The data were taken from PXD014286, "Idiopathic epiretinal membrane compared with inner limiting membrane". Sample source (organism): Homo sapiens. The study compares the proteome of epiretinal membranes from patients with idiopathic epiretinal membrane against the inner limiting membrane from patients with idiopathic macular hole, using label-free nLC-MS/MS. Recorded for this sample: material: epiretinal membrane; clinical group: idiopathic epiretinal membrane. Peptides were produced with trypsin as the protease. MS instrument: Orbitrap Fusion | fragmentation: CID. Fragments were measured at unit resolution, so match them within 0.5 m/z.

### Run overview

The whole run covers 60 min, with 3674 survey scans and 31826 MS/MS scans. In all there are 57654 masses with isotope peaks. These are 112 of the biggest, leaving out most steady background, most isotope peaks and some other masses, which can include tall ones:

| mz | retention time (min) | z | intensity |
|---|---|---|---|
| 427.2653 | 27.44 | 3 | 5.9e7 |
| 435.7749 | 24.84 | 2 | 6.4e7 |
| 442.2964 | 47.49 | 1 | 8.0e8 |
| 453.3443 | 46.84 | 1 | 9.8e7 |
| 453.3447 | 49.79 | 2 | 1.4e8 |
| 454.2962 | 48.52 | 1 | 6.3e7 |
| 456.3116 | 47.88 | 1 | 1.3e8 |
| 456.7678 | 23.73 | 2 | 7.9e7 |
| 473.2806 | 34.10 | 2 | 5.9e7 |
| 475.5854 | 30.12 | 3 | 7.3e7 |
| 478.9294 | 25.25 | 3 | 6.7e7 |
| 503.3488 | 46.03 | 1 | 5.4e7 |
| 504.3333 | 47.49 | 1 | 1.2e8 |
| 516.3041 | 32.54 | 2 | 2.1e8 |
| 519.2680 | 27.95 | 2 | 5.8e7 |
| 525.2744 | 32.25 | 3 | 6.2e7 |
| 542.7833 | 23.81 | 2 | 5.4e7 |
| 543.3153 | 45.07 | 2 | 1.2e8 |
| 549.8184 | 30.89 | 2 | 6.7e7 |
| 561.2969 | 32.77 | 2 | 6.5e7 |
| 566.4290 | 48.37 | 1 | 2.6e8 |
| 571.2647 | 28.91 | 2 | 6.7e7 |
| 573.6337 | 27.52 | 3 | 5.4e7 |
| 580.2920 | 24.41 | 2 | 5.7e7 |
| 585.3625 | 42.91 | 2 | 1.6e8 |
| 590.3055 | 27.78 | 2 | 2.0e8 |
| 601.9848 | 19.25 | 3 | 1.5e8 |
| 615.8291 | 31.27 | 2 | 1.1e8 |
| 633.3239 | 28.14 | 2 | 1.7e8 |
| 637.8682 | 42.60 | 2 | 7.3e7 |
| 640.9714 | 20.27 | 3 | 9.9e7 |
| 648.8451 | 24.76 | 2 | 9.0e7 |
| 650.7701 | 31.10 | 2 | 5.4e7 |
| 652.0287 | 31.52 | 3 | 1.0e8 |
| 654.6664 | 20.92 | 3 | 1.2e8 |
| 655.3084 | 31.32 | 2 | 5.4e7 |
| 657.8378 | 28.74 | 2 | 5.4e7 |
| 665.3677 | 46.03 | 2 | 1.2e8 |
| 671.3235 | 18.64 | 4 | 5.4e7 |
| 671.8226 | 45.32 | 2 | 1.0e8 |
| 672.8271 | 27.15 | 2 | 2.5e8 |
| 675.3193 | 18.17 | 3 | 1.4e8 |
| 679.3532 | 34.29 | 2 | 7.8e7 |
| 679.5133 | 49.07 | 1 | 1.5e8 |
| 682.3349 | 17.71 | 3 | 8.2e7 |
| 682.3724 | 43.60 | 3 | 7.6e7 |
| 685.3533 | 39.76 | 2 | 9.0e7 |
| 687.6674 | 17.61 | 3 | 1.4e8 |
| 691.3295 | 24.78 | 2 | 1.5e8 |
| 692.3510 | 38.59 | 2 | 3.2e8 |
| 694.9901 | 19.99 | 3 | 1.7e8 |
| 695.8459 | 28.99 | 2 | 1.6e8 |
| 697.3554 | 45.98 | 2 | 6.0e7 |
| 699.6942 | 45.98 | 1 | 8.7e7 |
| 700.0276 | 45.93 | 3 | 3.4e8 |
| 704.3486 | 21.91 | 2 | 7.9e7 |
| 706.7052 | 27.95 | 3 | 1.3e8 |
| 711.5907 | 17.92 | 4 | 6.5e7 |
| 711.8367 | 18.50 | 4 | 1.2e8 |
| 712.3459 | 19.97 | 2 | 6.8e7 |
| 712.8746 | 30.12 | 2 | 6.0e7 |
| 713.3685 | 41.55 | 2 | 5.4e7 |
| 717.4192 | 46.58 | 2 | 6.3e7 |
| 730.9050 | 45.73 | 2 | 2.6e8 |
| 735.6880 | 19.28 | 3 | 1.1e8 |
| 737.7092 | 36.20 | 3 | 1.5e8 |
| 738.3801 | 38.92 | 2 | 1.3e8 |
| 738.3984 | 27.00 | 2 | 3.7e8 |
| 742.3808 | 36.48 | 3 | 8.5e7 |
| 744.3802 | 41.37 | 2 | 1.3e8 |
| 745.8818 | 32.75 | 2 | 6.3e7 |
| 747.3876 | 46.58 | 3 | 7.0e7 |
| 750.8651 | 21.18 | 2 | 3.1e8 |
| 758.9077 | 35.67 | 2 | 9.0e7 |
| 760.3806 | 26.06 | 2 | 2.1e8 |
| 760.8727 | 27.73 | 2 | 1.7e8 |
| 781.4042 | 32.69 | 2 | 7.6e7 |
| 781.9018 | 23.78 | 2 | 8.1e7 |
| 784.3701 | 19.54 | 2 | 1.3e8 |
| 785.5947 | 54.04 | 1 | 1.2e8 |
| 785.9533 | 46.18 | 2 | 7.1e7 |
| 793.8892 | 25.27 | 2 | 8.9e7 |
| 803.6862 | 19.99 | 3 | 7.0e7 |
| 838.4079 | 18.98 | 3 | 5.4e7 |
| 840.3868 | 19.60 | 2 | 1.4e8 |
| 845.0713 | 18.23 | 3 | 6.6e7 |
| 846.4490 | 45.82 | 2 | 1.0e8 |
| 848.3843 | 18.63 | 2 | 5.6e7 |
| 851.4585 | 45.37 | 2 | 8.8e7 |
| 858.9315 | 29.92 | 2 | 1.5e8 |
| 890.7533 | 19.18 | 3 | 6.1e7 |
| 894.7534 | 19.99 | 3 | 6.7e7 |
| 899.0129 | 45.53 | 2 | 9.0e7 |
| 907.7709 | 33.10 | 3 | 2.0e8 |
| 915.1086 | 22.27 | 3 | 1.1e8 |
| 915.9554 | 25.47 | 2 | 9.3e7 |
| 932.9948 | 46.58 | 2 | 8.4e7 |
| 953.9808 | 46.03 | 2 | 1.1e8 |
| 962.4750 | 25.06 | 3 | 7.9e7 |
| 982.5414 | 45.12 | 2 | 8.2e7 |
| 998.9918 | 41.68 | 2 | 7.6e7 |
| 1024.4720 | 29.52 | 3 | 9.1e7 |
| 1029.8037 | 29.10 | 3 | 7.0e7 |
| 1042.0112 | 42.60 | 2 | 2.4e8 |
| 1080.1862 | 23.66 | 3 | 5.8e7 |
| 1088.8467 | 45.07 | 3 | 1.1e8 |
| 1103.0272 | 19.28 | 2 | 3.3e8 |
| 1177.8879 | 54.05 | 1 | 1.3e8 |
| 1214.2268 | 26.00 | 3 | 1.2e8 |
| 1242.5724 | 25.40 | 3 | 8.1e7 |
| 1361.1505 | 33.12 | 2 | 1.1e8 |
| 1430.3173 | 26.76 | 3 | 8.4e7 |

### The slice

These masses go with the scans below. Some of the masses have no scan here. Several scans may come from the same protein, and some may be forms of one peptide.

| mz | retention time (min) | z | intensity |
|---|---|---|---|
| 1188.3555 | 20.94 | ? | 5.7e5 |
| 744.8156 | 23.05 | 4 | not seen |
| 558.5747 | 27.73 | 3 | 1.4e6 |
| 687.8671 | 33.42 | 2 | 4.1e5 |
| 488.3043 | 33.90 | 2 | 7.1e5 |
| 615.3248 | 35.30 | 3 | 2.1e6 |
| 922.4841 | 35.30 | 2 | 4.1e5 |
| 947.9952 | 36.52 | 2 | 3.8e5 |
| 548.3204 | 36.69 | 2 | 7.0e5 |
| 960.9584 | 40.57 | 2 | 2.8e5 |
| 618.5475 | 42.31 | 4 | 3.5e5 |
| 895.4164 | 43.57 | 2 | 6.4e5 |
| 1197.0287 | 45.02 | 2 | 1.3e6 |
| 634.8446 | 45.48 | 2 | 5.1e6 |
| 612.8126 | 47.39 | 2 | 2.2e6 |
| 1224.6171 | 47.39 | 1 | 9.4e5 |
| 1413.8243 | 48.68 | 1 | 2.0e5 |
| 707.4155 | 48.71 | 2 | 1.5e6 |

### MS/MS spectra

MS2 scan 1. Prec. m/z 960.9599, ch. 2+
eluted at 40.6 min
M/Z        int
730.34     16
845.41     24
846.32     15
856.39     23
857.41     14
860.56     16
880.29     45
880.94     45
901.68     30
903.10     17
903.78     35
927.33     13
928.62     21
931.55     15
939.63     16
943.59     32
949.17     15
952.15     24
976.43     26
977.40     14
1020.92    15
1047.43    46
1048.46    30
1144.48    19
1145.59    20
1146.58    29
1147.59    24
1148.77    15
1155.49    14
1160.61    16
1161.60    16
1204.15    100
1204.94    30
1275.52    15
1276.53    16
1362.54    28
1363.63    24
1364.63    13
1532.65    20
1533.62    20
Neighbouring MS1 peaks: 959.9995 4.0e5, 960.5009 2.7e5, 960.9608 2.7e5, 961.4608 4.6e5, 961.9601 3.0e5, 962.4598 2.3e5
Labelled peaks: 730.34 [y7+] | 845.41 [y8+ +D] | 976.43 [y9+ +M] | 1047.43 [y10+ +A] | 1160.61 [y11+ +I] | 1275.52 [y12+ +D] | 1362.54 [y13+ +S] | 1532.65 [y15+ +GL] | 856.39 [b9-H2O+] | 952.15 [precursor-H2O++] | 846.32 [y8+ iso1] | 857.41 [b9-H2O+ iso1] | 977.40 [y9+ iso1] | 1048.46 [y10+ iso1] | 1363.63 [y13+ iso1] | 1533.62 [y15+ iso1]
Leading candidate: MASVGLSDIAMDTTVTHAT, 0.99

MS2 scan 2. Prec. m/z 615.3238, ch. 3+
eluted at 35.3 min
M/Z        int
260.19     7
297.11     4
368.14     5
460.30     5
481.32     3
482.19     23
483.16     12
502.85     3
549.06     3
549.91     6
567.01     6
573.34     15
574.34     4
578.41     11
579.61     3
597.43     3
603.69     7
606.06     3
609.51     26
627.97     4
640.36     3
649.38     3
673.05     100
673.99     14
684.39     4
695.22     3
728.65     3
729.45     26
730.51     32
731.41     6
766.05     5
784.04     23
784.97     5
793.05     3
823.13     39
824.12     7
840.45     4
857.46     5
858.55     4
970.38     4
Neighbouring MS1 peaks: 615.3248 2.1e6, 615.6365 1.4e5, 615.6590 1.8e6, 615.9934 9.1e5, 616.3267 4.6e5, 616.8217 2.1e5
Labelled peaks: 260.19 [y2+ +LK] | 460.30 [y4+ +AE] | 573.34 [y5+ +I] | 729.45 [y7+ +GV] | 857.46 [y8+ +Q] | 502.85 [y9++ +F] | 673.05 [y12++ +PDK] | 730.51 [y13++ +D] | 766.05 [y14++ +A] | 823.13 [y16++ +GG] | 793.05 [b16++] | 297.11 [b4-NH3+] | 368.14 [b5-NH3+] | 482.19 [b6-H2O+] | 695.22 [b8-NH3+] | 970.38 [b10-NH3+] | 784.04 [b16-H2O++] | 609.51 [precursor-H2O+++] | 574.34 [y5+ iso1]
Leading candidate: QAGGADPDKFQGVIAELK, 0.99

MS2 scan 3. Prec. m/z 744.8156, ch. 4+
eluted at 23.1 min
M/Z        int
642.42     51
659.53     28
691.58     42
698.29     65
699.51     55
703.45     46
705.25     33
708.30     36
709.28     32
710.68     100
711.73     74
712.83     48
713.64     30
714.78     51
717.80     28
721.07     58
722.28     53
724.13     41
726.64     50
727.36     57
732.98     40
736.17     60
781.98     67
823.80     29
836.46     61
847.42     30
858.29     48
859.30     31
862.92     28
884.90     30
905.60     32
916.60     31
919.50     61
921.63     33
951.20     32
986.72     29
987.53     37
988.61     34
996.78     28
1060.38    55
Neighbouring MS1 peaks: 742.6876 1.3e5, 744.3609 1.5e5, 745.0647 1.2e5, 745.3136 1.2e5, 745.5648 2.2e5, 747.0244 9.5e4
Labelled peaks: 698.29 [y7+] | 858.29 [y8+ +C[Carbamidomethyl]] | 987.53 [y9+ +E] | 710.68 [y13++] | 847.42 [y15++ +WS] | 919.50 [y17++ +GS] | 836.46 [b15++] | 916.60 [b16++ +C[Carbamidomethyl]] | 986.72 [b18-H2O++] | 642.42 [b6+ or b12++] | 859.30 [y8+ iso1]
Leading candidate: RPSPGFSWSHGSWSDC[Carbamidomethyl]SAEC[Carbamidomethyl]GGGHQSR, 0.90

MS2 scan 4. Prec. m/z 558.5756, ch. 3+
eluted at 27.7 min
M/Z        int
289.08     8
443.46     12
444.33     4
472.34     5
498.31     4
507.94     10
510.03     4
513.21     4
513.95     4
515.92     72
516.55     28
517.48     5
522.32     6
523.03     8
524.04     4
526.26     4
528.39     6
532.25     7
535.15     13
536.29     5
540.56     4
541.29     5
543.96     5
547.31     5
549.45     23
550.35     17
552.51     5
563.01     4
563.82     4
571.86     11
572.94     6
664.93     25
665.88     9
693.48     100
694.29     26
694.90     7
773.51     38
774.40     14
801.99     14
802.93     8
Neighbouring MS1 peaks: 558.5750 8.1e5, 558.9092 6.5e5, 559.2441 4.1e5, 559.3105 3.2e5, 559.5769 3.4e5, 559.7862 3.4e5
Labelled peaks: 498.31 [y4+] | 472.34 [y7++ +WC[Carbamidomethyl]V] | 507.94 [y8++ +A] | 571.86 [y9++ +Q] | 664.93 [y10++ +W] | 693.48 [y11++ +G] | 773.51 [y12++ +C[Carbamidomethyl]] | 515.92 [y12+++] | 801.99 [y13++ +G] | 535.15 [y13+++] | 289.08 [b3+ +AGC[Carbamidomethyl]] | 532.25 [b5+ +GW]
Leading candidate: AGC[Carbamidomethyl]GWQAWC[Carbamidomethyl]VGHER, 0.99

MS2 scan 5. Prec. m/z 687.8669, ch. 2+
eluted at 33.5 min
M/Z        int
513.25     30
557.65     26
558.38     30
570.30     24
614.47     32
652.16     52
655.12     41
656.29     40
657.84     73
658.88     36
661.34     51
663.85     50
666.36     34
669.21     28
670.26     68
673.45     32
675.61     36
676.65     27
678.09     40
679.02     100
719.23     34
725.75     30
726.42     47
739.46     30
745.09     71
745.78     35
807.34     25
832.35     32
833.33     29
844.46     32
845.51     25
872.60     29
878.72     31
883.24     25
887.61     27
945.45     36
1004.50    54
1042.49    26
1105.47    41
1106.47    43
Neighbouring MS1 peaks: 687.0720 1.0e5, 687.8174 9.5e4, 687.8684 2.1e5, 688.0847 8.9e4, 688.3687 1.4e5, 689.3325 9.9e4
Labelled peaks: 719.23 [y7+] | 832.35 [y8+ +I] | 945.45 [y9+ +L] | 1042.49 [b11+] | 679.02 [precursor-H2O++]
Leading candidate: GATSILIDEAAASR, 0.55

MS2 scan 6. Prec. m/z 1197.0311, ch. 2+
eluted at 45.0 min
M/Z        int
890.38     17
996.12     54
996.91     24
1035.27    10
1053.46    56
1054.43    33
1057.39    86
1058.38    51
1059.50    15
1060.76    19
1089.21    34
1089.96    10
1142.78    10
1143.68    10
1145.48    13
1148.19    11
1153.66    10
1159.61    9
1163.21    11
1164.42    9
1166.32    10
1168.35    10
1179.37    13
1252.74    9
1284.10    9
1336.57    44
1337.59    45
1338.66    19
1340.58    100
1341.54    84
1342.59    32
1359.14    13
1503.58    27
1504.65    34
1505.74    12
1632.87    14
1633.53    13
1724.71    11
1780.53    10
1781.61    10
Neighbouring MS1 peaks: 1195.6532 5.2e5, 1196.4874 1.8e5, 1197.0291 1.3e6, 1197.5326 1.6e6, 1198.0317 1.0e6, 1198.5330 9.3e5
Labelled peaks: 1057.39 [y8+] | 1340.58 [y10+ +PW] | 1503.58 [y11+ +Y] | 996.12 [y16++] | 1060.76 [y17++ +E] | 890.38 [b8+] | 1053.46 [b9+ +Y] | 1336.57 [b11+ +PW] | 1054.43 [b9+ iso1] | 1058.38 [y8+ iso1] | 1337.59 [b11+ iso1] | 1341.54 [y10+ iso1]
Leading candidate: IC[Carbamidomethyl]EPLGGYYPWPYNYQGC[Carbamidomethyl]R, 0.90

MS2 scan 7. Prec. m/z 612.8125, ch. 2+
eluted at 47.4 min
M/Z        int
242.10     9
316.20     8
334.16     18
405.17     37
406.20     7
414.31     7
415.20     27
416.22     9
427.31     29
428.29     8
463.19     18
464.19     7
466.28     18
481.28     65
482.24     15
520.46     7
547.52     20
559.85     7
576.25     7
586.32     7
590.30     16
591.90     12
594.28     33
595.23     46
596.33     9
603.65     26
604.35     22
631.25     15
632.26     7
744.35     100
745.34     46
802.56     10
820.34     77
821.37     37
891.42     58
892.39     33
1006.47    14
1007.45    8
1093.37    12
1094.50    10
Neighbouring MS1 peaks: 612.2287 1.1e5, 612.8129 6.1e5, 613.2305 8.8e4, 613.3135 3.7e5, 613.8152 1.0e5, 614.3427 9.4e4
Labelled peaks: 334.16 [y3+ +DSL] | 481.28 [y4+ +F] | 594.28 [y5+ +L] | 820.34 [y7+ +PE] | 242.10 [b2+ +LQ] | 405.17 [b3+ +Y] | 631.25 [b5+ +PE] | 744.35 [b6+ +L] | 891.42 [b7+ +F] | 1006.47 [b8+ +D] | 316.20 [y3-H2O+] | 463.19 [y4-H2O+] | 576.25 [y5-H2O+] | 603.65 [precursor-H2O++] | 406.20 [b3+ iso1] | 482.24 [y4+ iso1] | 632.26 [b5+ iso1] | 745.34 [b6+ iso1] | 821.37 [y7+ iso1] | 892.39 [b7+ iso1] | 1007.45 [b8+ iso1]
Leading candidate: LQYPELFDSL, 0.99

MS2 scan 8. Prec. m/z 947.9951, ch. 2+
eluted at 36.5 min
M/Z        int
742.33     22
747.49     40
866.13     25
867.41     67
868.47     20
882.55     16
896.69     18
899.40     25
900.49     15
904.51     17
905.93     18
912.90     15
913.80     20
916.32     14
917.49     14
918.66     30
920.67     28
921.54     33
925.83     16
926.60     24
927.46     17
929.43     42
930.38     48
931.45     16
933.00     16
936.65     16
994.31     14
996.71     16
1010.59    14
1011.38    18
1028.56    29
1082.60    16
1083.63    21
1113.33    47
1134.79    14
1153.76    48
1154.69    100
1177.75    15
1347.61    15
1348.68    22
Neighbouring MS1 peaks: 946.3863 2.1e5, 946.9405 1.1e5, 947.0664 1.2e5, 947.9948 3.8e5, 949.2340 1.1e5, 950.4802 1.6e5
Labelled peaks: 867.41 [y8+] | 1082.60 [y10+ +SQ] | 1153.76 [y11+ +A] | 742.33 [b7+] | 1028.56 [b10+ +ASQ] | 882.55 [b9-H2O+] | 1010.59 [b10-H2O+] | 868.47 [y8+ iso1]
Leading candidate: GNNIMLVASQPALQGPER, 0.55

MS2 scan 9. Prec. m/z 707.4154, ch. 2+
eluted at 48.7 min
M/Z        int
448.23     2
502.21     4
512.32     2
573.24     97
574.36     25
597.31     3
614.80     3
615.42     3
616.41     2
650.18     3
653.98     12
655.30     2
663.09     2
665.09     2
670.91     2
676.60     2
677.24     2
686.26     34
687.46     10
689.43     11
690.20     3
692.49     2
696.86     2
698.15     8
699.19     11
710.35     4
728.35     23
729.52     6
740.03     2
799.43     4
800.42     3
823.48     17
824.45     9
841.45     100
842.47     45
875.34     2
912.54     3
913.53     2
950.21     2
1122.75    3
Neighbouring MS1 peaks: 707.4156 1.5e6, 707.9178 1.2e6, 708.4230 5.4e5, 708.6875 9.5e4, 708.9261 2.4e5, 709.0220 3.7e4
Labelled peaks: 573.24 [y6+] | 686.26 [y7+ +I] | 799.43 [y8+ +L] | 912.54 [y9+ +L] | 502.21 [b5+] | 615.42 [b6+ +L] | 728.35 [b7+ +L] | 841.45 [b8+ +I] | 1122.75 [b11+ +PAI] | 597.31 [b6-H2O+] | 710.35 [b7-H2O+] | 823.48 [b8-H2O+] | 698.15 [precursor-H2O++] | 699.19 [precursor-NH3++] | 574.36 [y6+ iso1] | 729.52 [b7+ iso1] | 824.45 [b8-H2O+ iso1] | 842.47 [b8+ iso1] | 913.53 [y9+ iso1]
Leading candidate: TDIATLLIPAITTA, 0.90

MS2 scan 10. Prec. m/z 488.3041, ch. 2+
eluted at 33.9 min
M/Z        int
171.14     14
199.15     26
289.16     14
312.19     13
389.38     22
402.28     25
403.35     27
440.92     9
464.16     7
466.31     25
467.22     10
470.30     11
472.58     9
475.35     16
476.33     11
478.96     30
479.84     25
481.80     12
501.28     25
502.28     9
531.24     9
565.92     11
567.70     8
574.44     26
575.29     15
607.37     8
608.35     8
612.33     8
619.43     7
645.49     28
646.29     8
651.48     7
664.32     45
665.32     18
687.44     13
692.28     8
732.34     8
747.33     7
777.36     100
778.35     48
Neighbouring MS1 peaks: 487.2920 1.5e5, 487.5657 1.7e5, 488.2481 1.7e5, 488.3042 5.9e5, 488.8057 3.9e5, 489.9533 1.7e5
Labelled peaks: 289.16 [y2+ +NR] | 402.28 [y3+ +L] | 501.28 [y4+ +V] | 664.32 [y5+ +Y] | 777.36 [y6+ +L] | 389.38 [y6++] | 199.15 [b2+ +VV] | 312.19 [b3+ +L] | 475.35 [b4+ +Y] | 574.44 [b5+ +V] | 687.44 [b6+ +L] | 171.14 [a2+] | 502.28 [y4+ iso1] | 665.32 [y5+ iso1] | 778.35 [y6+ iso1]
Leading candidate: VVLYVLNR, 0.99

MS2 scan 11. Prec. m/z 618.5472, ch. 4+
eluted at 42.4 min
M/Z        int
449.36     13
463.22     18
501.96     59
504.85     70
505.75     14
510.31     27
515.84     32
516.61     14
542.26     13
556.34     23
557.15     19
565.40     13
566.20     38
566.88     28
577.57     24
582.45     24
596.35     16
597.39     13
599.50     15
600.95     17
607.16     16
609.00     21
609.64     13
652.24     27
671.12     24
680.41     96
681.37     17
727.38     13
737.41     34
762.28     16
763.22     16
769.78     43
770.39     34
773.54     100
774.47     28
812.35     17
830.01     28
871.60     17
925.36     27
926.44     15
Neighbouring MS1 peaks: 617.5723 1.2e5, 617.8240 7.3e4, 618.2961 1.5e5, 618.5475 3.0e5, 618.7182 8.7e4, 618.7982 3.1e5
Labelled peaks: 652.24 [y4+] | 501.96 [y8++] | 566.20 [y9++ +E] | 680.41 [y11++ +EV] | 773.54 [y12++ +W] | 515.84 [y12+++] | 830.01 [y13++ +L] | 737.41 [y18+++] | 769.78 [y19+++ +P] | 812.35 [b7+] | 925.36 [b8+ +L] | 463.22 [b8++] | 556.34 [b9++ +W] | 763.22 [b13++] | 926.44 [b8+ iso1]
Leading candidate: YPGDHELLWEVEGVGHWYQR as its M+1 isotope, 0.90

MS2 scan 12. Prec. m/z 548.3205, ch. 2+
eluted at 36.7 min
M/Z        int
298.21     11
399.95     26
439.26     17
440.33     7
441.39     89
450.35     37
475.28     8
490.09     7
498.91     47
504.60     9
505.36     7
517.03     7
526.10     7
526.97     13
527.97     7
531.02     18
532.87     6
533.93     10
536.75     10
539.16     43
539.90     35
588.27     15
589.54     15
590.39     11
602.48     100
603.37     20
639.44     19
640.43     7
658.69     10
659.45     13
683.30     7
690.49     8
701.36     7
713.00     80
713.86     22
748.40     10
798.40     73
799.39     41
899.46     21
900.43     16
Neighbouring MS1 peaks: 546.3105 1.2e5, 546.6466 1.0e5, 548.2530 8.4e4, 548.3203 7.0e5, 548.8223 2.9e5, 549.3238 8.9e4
Labelled peaks: 475.28 [y3+ +NWR] | 588.27 [y4+ +I] | 701.36 [y5+ +I] | 798.40 [y6+ +P] | 399.95 [y6++] | 899.46 [y7+ +T] | 450.35 [y7++] | 498.91 [y8++ +P] | 298.21 [b3+ +VPT] | 683.30 [y5-H2O+] | 539.16 [precursor-H2O++] | 799.39 [y6+ iso1] | 900.43 [y7+ iso1]
Leading candidate: VPTPIINWR, 0.99

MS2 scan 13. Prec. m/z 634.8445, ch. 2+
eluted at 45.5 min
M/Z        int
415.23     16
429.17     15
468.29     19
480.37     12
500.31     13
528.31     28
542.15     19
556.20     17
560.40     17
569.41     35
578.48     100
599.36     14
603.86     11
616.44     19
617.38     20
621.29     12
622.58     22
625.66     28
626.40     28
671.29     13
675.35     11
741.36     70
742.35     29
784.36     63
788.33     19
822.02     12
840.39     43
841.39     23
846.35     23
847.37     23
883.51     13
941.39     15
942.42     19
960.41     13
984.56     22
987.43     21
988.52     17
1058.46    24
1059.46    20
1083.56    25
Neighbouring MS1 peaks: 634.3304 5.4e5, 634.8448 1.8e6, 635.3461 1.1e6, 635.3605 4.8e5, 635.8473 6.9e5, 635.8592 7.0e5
Labelled peaks: 556.20 [y4+] | 741.36 [y6+ +GQ] | 840.39 [y7+ +V] | 987.43 [y8+ +F] | 1058.46 [y9+ +A] | 578.48 [y10++ +P] | 429.17 [b4+] | 528.31 [b5+ +V] | 500.31 [a5+] | 569.41 [b10++ or y10-H2O++] | 625.66 [precursor-H2O++] | 742.35 [y6+ iso1] | 841.39 [y7+ iso1] | 988.52 [y8+ iso1] | 1059.46 [y9+ iso1]
Leading candidate: LPAFVGQWTHL, 0.99

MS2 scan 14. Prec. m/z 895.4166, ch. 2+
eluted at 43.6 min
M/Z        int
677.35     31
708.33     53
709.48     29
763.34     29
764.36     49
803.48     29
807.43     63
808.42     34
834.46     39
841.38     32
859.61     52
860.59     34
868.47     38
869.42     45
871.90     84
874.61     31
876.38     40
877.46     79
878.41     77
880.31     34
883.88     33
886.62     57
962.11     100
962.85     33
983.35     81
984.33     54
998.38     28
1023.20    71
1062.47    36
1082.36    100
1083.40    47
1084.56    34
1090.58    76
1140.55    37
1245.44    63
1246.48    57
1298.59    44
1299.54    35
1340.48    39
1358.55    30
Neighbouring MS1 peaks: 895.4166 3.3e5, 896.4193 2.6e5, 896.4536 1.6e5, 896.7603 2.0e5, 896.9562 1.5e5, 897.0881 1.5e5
Labelled peaks: 868.47 [y6+] | 983.35 [y7+ +D] | 1082.36 [y8+ +V] | 1245.44 [y9+ +Y] | 1358.55 [y10+ +L] | 807.43 [b8+] | 1340.48 [b12+] | 708.33 [y5+ or b7+] | 886.62 [precursor-H2O++] | 808.42 [b8+ iso1] | 984.33 [y7+ iso1] | 1083.40 [y8+ iso1] | 1246.48 [y9+ iso1]
Leading candidate: GGFVALYVDC[Carbamidomethyl]EEFQR, 0.99

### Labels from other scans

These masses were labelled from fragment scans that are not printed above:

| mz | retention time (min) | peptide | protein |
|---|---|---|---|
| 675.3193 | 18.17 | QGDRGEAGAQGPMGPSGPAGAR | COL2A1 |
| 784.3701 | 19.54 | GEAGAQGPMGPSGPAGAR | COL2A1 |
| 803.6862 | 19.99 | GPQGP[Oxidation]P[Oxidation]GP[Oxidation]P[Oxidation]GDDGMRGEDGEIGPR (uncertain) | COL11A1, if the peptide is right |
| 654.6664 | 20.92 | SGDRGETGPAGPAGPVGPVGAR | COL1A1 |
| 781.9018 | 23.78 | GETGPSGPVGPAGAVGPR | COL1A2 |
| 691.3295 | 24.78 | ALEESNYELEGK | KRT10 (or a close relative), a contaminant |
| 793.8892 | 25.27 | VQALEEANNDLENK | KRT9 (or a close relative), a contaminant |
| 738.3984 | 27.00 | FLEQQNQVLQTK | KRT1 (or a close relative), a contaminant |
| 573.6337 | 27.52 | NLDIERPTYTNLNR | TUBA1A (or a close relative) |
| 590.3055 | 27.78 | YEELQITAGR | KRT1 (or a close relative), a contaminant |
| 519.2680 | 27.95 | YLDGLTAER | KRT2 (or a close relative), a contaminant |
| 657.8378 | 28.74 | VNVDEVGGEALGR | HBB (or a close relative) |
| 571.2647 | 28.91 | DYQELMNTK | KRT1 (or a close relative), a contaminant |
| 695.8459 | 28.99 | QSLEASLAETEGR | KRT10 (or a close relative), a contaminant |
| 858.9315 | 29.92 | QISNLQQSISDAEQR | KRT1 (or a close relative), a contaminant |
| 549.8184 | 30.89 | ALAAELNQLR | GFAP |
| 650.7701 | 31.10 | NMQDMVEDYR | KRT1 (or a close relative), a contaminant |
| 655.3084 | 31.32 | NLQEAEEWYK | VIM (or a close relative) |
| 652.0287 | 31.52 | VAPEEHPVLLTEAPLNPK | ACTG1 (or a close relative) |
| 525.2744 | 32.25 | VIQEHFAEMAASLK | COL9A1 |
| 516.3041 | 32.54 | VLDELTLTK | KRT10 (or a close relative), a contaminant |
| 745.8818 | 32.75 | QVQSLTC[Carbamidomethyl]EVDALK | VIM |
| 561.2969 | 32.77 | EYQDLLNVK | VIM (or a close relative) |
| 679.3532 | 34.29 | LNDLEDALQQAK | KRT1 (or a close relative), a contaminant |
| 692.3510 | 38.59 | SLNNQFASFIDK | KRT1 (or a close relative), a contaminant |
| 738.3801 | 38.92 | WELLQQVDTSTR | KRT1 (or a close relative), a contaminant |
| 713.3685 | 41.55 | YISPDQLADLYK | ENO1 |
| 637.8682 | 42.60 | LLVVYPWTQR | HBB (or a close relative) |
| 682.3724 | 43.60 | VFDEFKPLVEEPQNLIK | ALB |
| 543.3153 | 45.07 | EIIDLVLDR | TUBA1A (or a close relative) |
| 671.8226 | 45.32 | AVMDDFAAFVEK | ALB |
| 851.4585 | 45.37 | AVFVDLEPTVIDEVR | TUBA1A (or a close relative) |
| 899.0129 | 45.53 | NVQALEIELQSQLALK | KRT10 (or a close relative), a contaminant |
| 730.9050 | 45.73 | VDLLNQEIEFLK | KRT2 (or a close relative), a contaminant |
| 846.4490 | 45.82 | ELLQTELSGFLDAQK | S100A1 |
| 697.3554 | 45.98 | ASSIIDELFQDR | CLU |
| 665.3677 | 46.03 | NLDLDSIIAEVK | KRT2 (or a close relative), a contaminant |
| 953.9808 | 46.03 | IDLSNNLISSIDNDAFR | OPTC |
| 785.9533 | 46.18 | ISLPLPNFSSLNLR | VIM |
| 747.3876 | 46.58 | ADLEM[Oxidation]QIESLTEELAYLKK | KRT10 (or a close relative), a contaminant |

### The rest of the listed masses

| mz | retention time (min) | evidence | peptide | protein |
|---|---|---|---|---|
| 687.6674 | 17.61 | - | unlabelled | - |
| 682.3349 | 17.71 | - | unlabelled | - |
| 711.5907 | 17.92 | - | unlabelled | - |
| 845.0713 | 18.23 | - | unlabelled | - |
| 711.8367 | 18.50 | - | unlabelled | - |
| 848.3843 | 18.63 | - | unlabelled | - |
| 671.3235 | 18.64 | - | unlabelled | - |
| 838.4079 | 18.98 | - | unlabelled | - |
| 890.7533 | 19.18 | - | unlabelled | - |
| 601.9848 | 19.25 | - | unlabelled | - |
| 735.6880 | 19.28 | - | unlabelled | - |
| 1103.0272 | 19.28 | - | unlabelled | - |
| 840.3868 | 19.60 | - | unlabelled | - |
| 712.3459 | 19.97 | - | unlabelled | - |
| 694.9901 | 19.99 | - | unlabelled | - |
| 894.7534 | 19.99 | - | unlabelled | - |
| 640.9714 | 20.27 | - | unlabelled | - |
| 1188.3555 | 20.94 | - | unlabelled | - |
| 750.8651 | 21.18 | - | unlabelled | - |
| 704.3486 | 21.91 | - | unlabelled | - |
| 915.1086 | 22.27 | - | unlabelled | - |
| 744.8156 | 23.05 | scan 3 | RPSPGFSWSHGSWSDC[Carbamidomethyl]SAEC[Carbamidomethyl]GGGHQSR | PAPLN |
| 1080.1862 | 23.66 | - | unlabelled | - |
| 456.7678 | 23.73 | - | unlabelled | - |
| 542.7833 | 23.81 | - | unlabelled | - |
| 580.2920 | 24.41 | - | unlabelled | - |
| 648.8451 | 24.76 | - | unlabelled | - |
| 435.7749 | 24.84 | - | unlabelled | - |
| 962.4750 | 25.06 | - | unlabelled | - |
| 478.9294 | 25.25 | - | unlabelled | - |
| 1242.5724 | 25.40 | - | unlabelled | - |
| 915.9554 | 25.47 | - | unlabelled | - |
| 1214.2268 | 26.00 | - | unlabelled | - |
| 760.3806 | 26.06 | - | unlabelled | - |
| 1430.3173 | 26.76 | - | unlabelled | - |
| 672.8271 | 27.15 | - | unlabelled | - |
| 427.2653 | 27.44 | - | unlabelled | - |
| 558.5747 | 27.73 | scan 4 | AGC[Carbamidomethyl]GWQAWC[Carbamidomethyl]VGHER | MEGF6 |
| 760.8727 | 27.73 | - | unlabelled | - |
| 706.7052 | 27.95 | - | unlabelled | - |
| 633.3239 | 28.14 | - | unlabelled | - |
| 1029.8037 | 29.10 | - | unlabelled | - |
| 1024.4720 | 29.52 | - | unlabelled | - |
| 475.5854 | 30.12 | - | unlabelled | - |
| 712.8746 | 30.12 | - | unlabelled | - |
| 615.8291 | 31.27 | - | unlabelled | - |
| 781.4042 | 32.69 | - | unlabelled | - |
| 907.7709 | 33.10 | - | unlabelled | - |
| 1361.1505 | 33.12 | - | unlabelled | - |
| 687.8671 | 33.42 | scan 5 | GATSILIDEAAASR (uncertain) | PAPLN, if the peptide is right |
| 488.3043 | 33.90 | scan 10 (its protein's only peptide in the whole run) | VVLYVLNR | FAM169A (rests on one peptide) |
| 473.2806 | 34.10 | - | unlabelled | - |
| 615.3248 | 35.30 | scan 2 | QAGGADPDKFQGVIAELK | COL18A1 |
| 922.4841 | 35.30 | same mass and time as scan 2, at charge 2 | QAGGADPDKFQGVIAELK | COL18A1 |
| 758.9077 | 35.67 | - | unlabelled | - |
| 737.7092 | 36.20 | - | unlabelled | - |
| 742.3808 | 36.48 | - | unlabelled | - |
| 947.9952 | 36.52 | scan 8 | GNNIMLVASQPALQGPER (uncertain) | HSPG2, if the peptide is right |
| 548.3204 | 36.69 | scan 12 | VPTPIINWR | HSPG2 |
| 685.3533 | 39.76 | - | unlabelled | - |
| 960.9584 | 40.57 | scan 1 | MASVGLSDIAMDTTVTHAT | HSPG2 |
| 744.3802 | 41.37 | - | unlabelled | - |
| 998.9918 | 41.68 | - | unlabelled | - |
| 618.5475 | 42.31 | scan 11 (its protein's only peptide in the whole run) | YPGDHELLWEVEGVGHWYQR as its M+1 isotope | FAM169A (rests on one peptide) |
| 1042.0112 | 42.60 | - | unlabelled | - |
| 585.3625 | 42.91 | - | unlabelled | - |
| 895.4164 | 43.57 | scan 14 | GGFVALYVDC[Carbamidomethyl]EEFQR | COL18A1 |
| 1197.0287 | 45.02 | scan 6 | IC[Carbamidomethyl]EPLGGYYPWPYNYQGC[Carbamidomethyl]R | CNMD |
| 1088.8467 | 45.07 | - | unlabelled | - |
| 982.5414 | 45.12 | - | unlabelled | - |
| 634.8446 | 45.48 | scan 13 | LPAFVGQWTHL | COL18A1 |
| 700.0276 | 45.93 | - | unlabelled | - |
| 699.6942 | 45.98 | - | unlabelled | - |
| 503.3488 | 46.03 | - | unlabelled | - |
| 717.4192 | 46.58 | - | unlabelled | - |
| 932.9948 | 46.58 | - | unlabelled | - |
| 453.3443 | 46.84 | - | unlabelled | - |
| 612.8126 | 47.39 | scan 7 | LQYPELFDSL | RLBP1 |
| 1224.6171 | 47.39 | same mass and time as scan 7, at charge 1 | LQYPELFDSL | RLBP1 |
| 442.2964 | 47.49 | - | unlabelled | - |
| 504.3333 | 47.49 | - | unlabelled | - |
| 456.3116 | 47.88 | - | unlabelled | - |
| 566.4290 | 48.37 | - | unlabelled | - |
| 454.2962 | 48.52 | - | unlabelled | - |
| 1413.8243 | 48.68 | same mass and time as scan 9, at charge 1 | TDIATLLIPAITTA | HSPG2 |
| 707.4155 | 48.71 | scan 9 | TDIATLLIPAITTA | HSPG2 |
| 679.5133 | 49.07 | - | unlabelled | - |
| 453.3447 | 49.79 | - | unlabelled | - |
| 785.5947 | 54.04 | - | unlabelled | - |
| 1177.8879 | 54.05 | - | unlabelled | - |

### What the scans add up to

- Scans 1, 9 and 12: 3 peptides of Basement membrane-specific heparan sulfate proteoglycan core protein (HSPG2, P98160). These scans cover residues 433-441, 702-720 and 2005-2018 of its 4391 residues. Scan 8 may belong here too.
- Scans 2, 13 and 14: 3 peptides of Collagen alpha-1(XVIII) chain (COL18A1, P39060). These scans cover residues 570-580, 586-600 and 622-639 of its 1754 residues.
- Scans 10 and 11: 2 peptides of Soluble lamin-associated protein of 75 kDa (FAM169A, Q9Y6X4). These scans cover residues 114-121 and 232-251 of its 670 residues.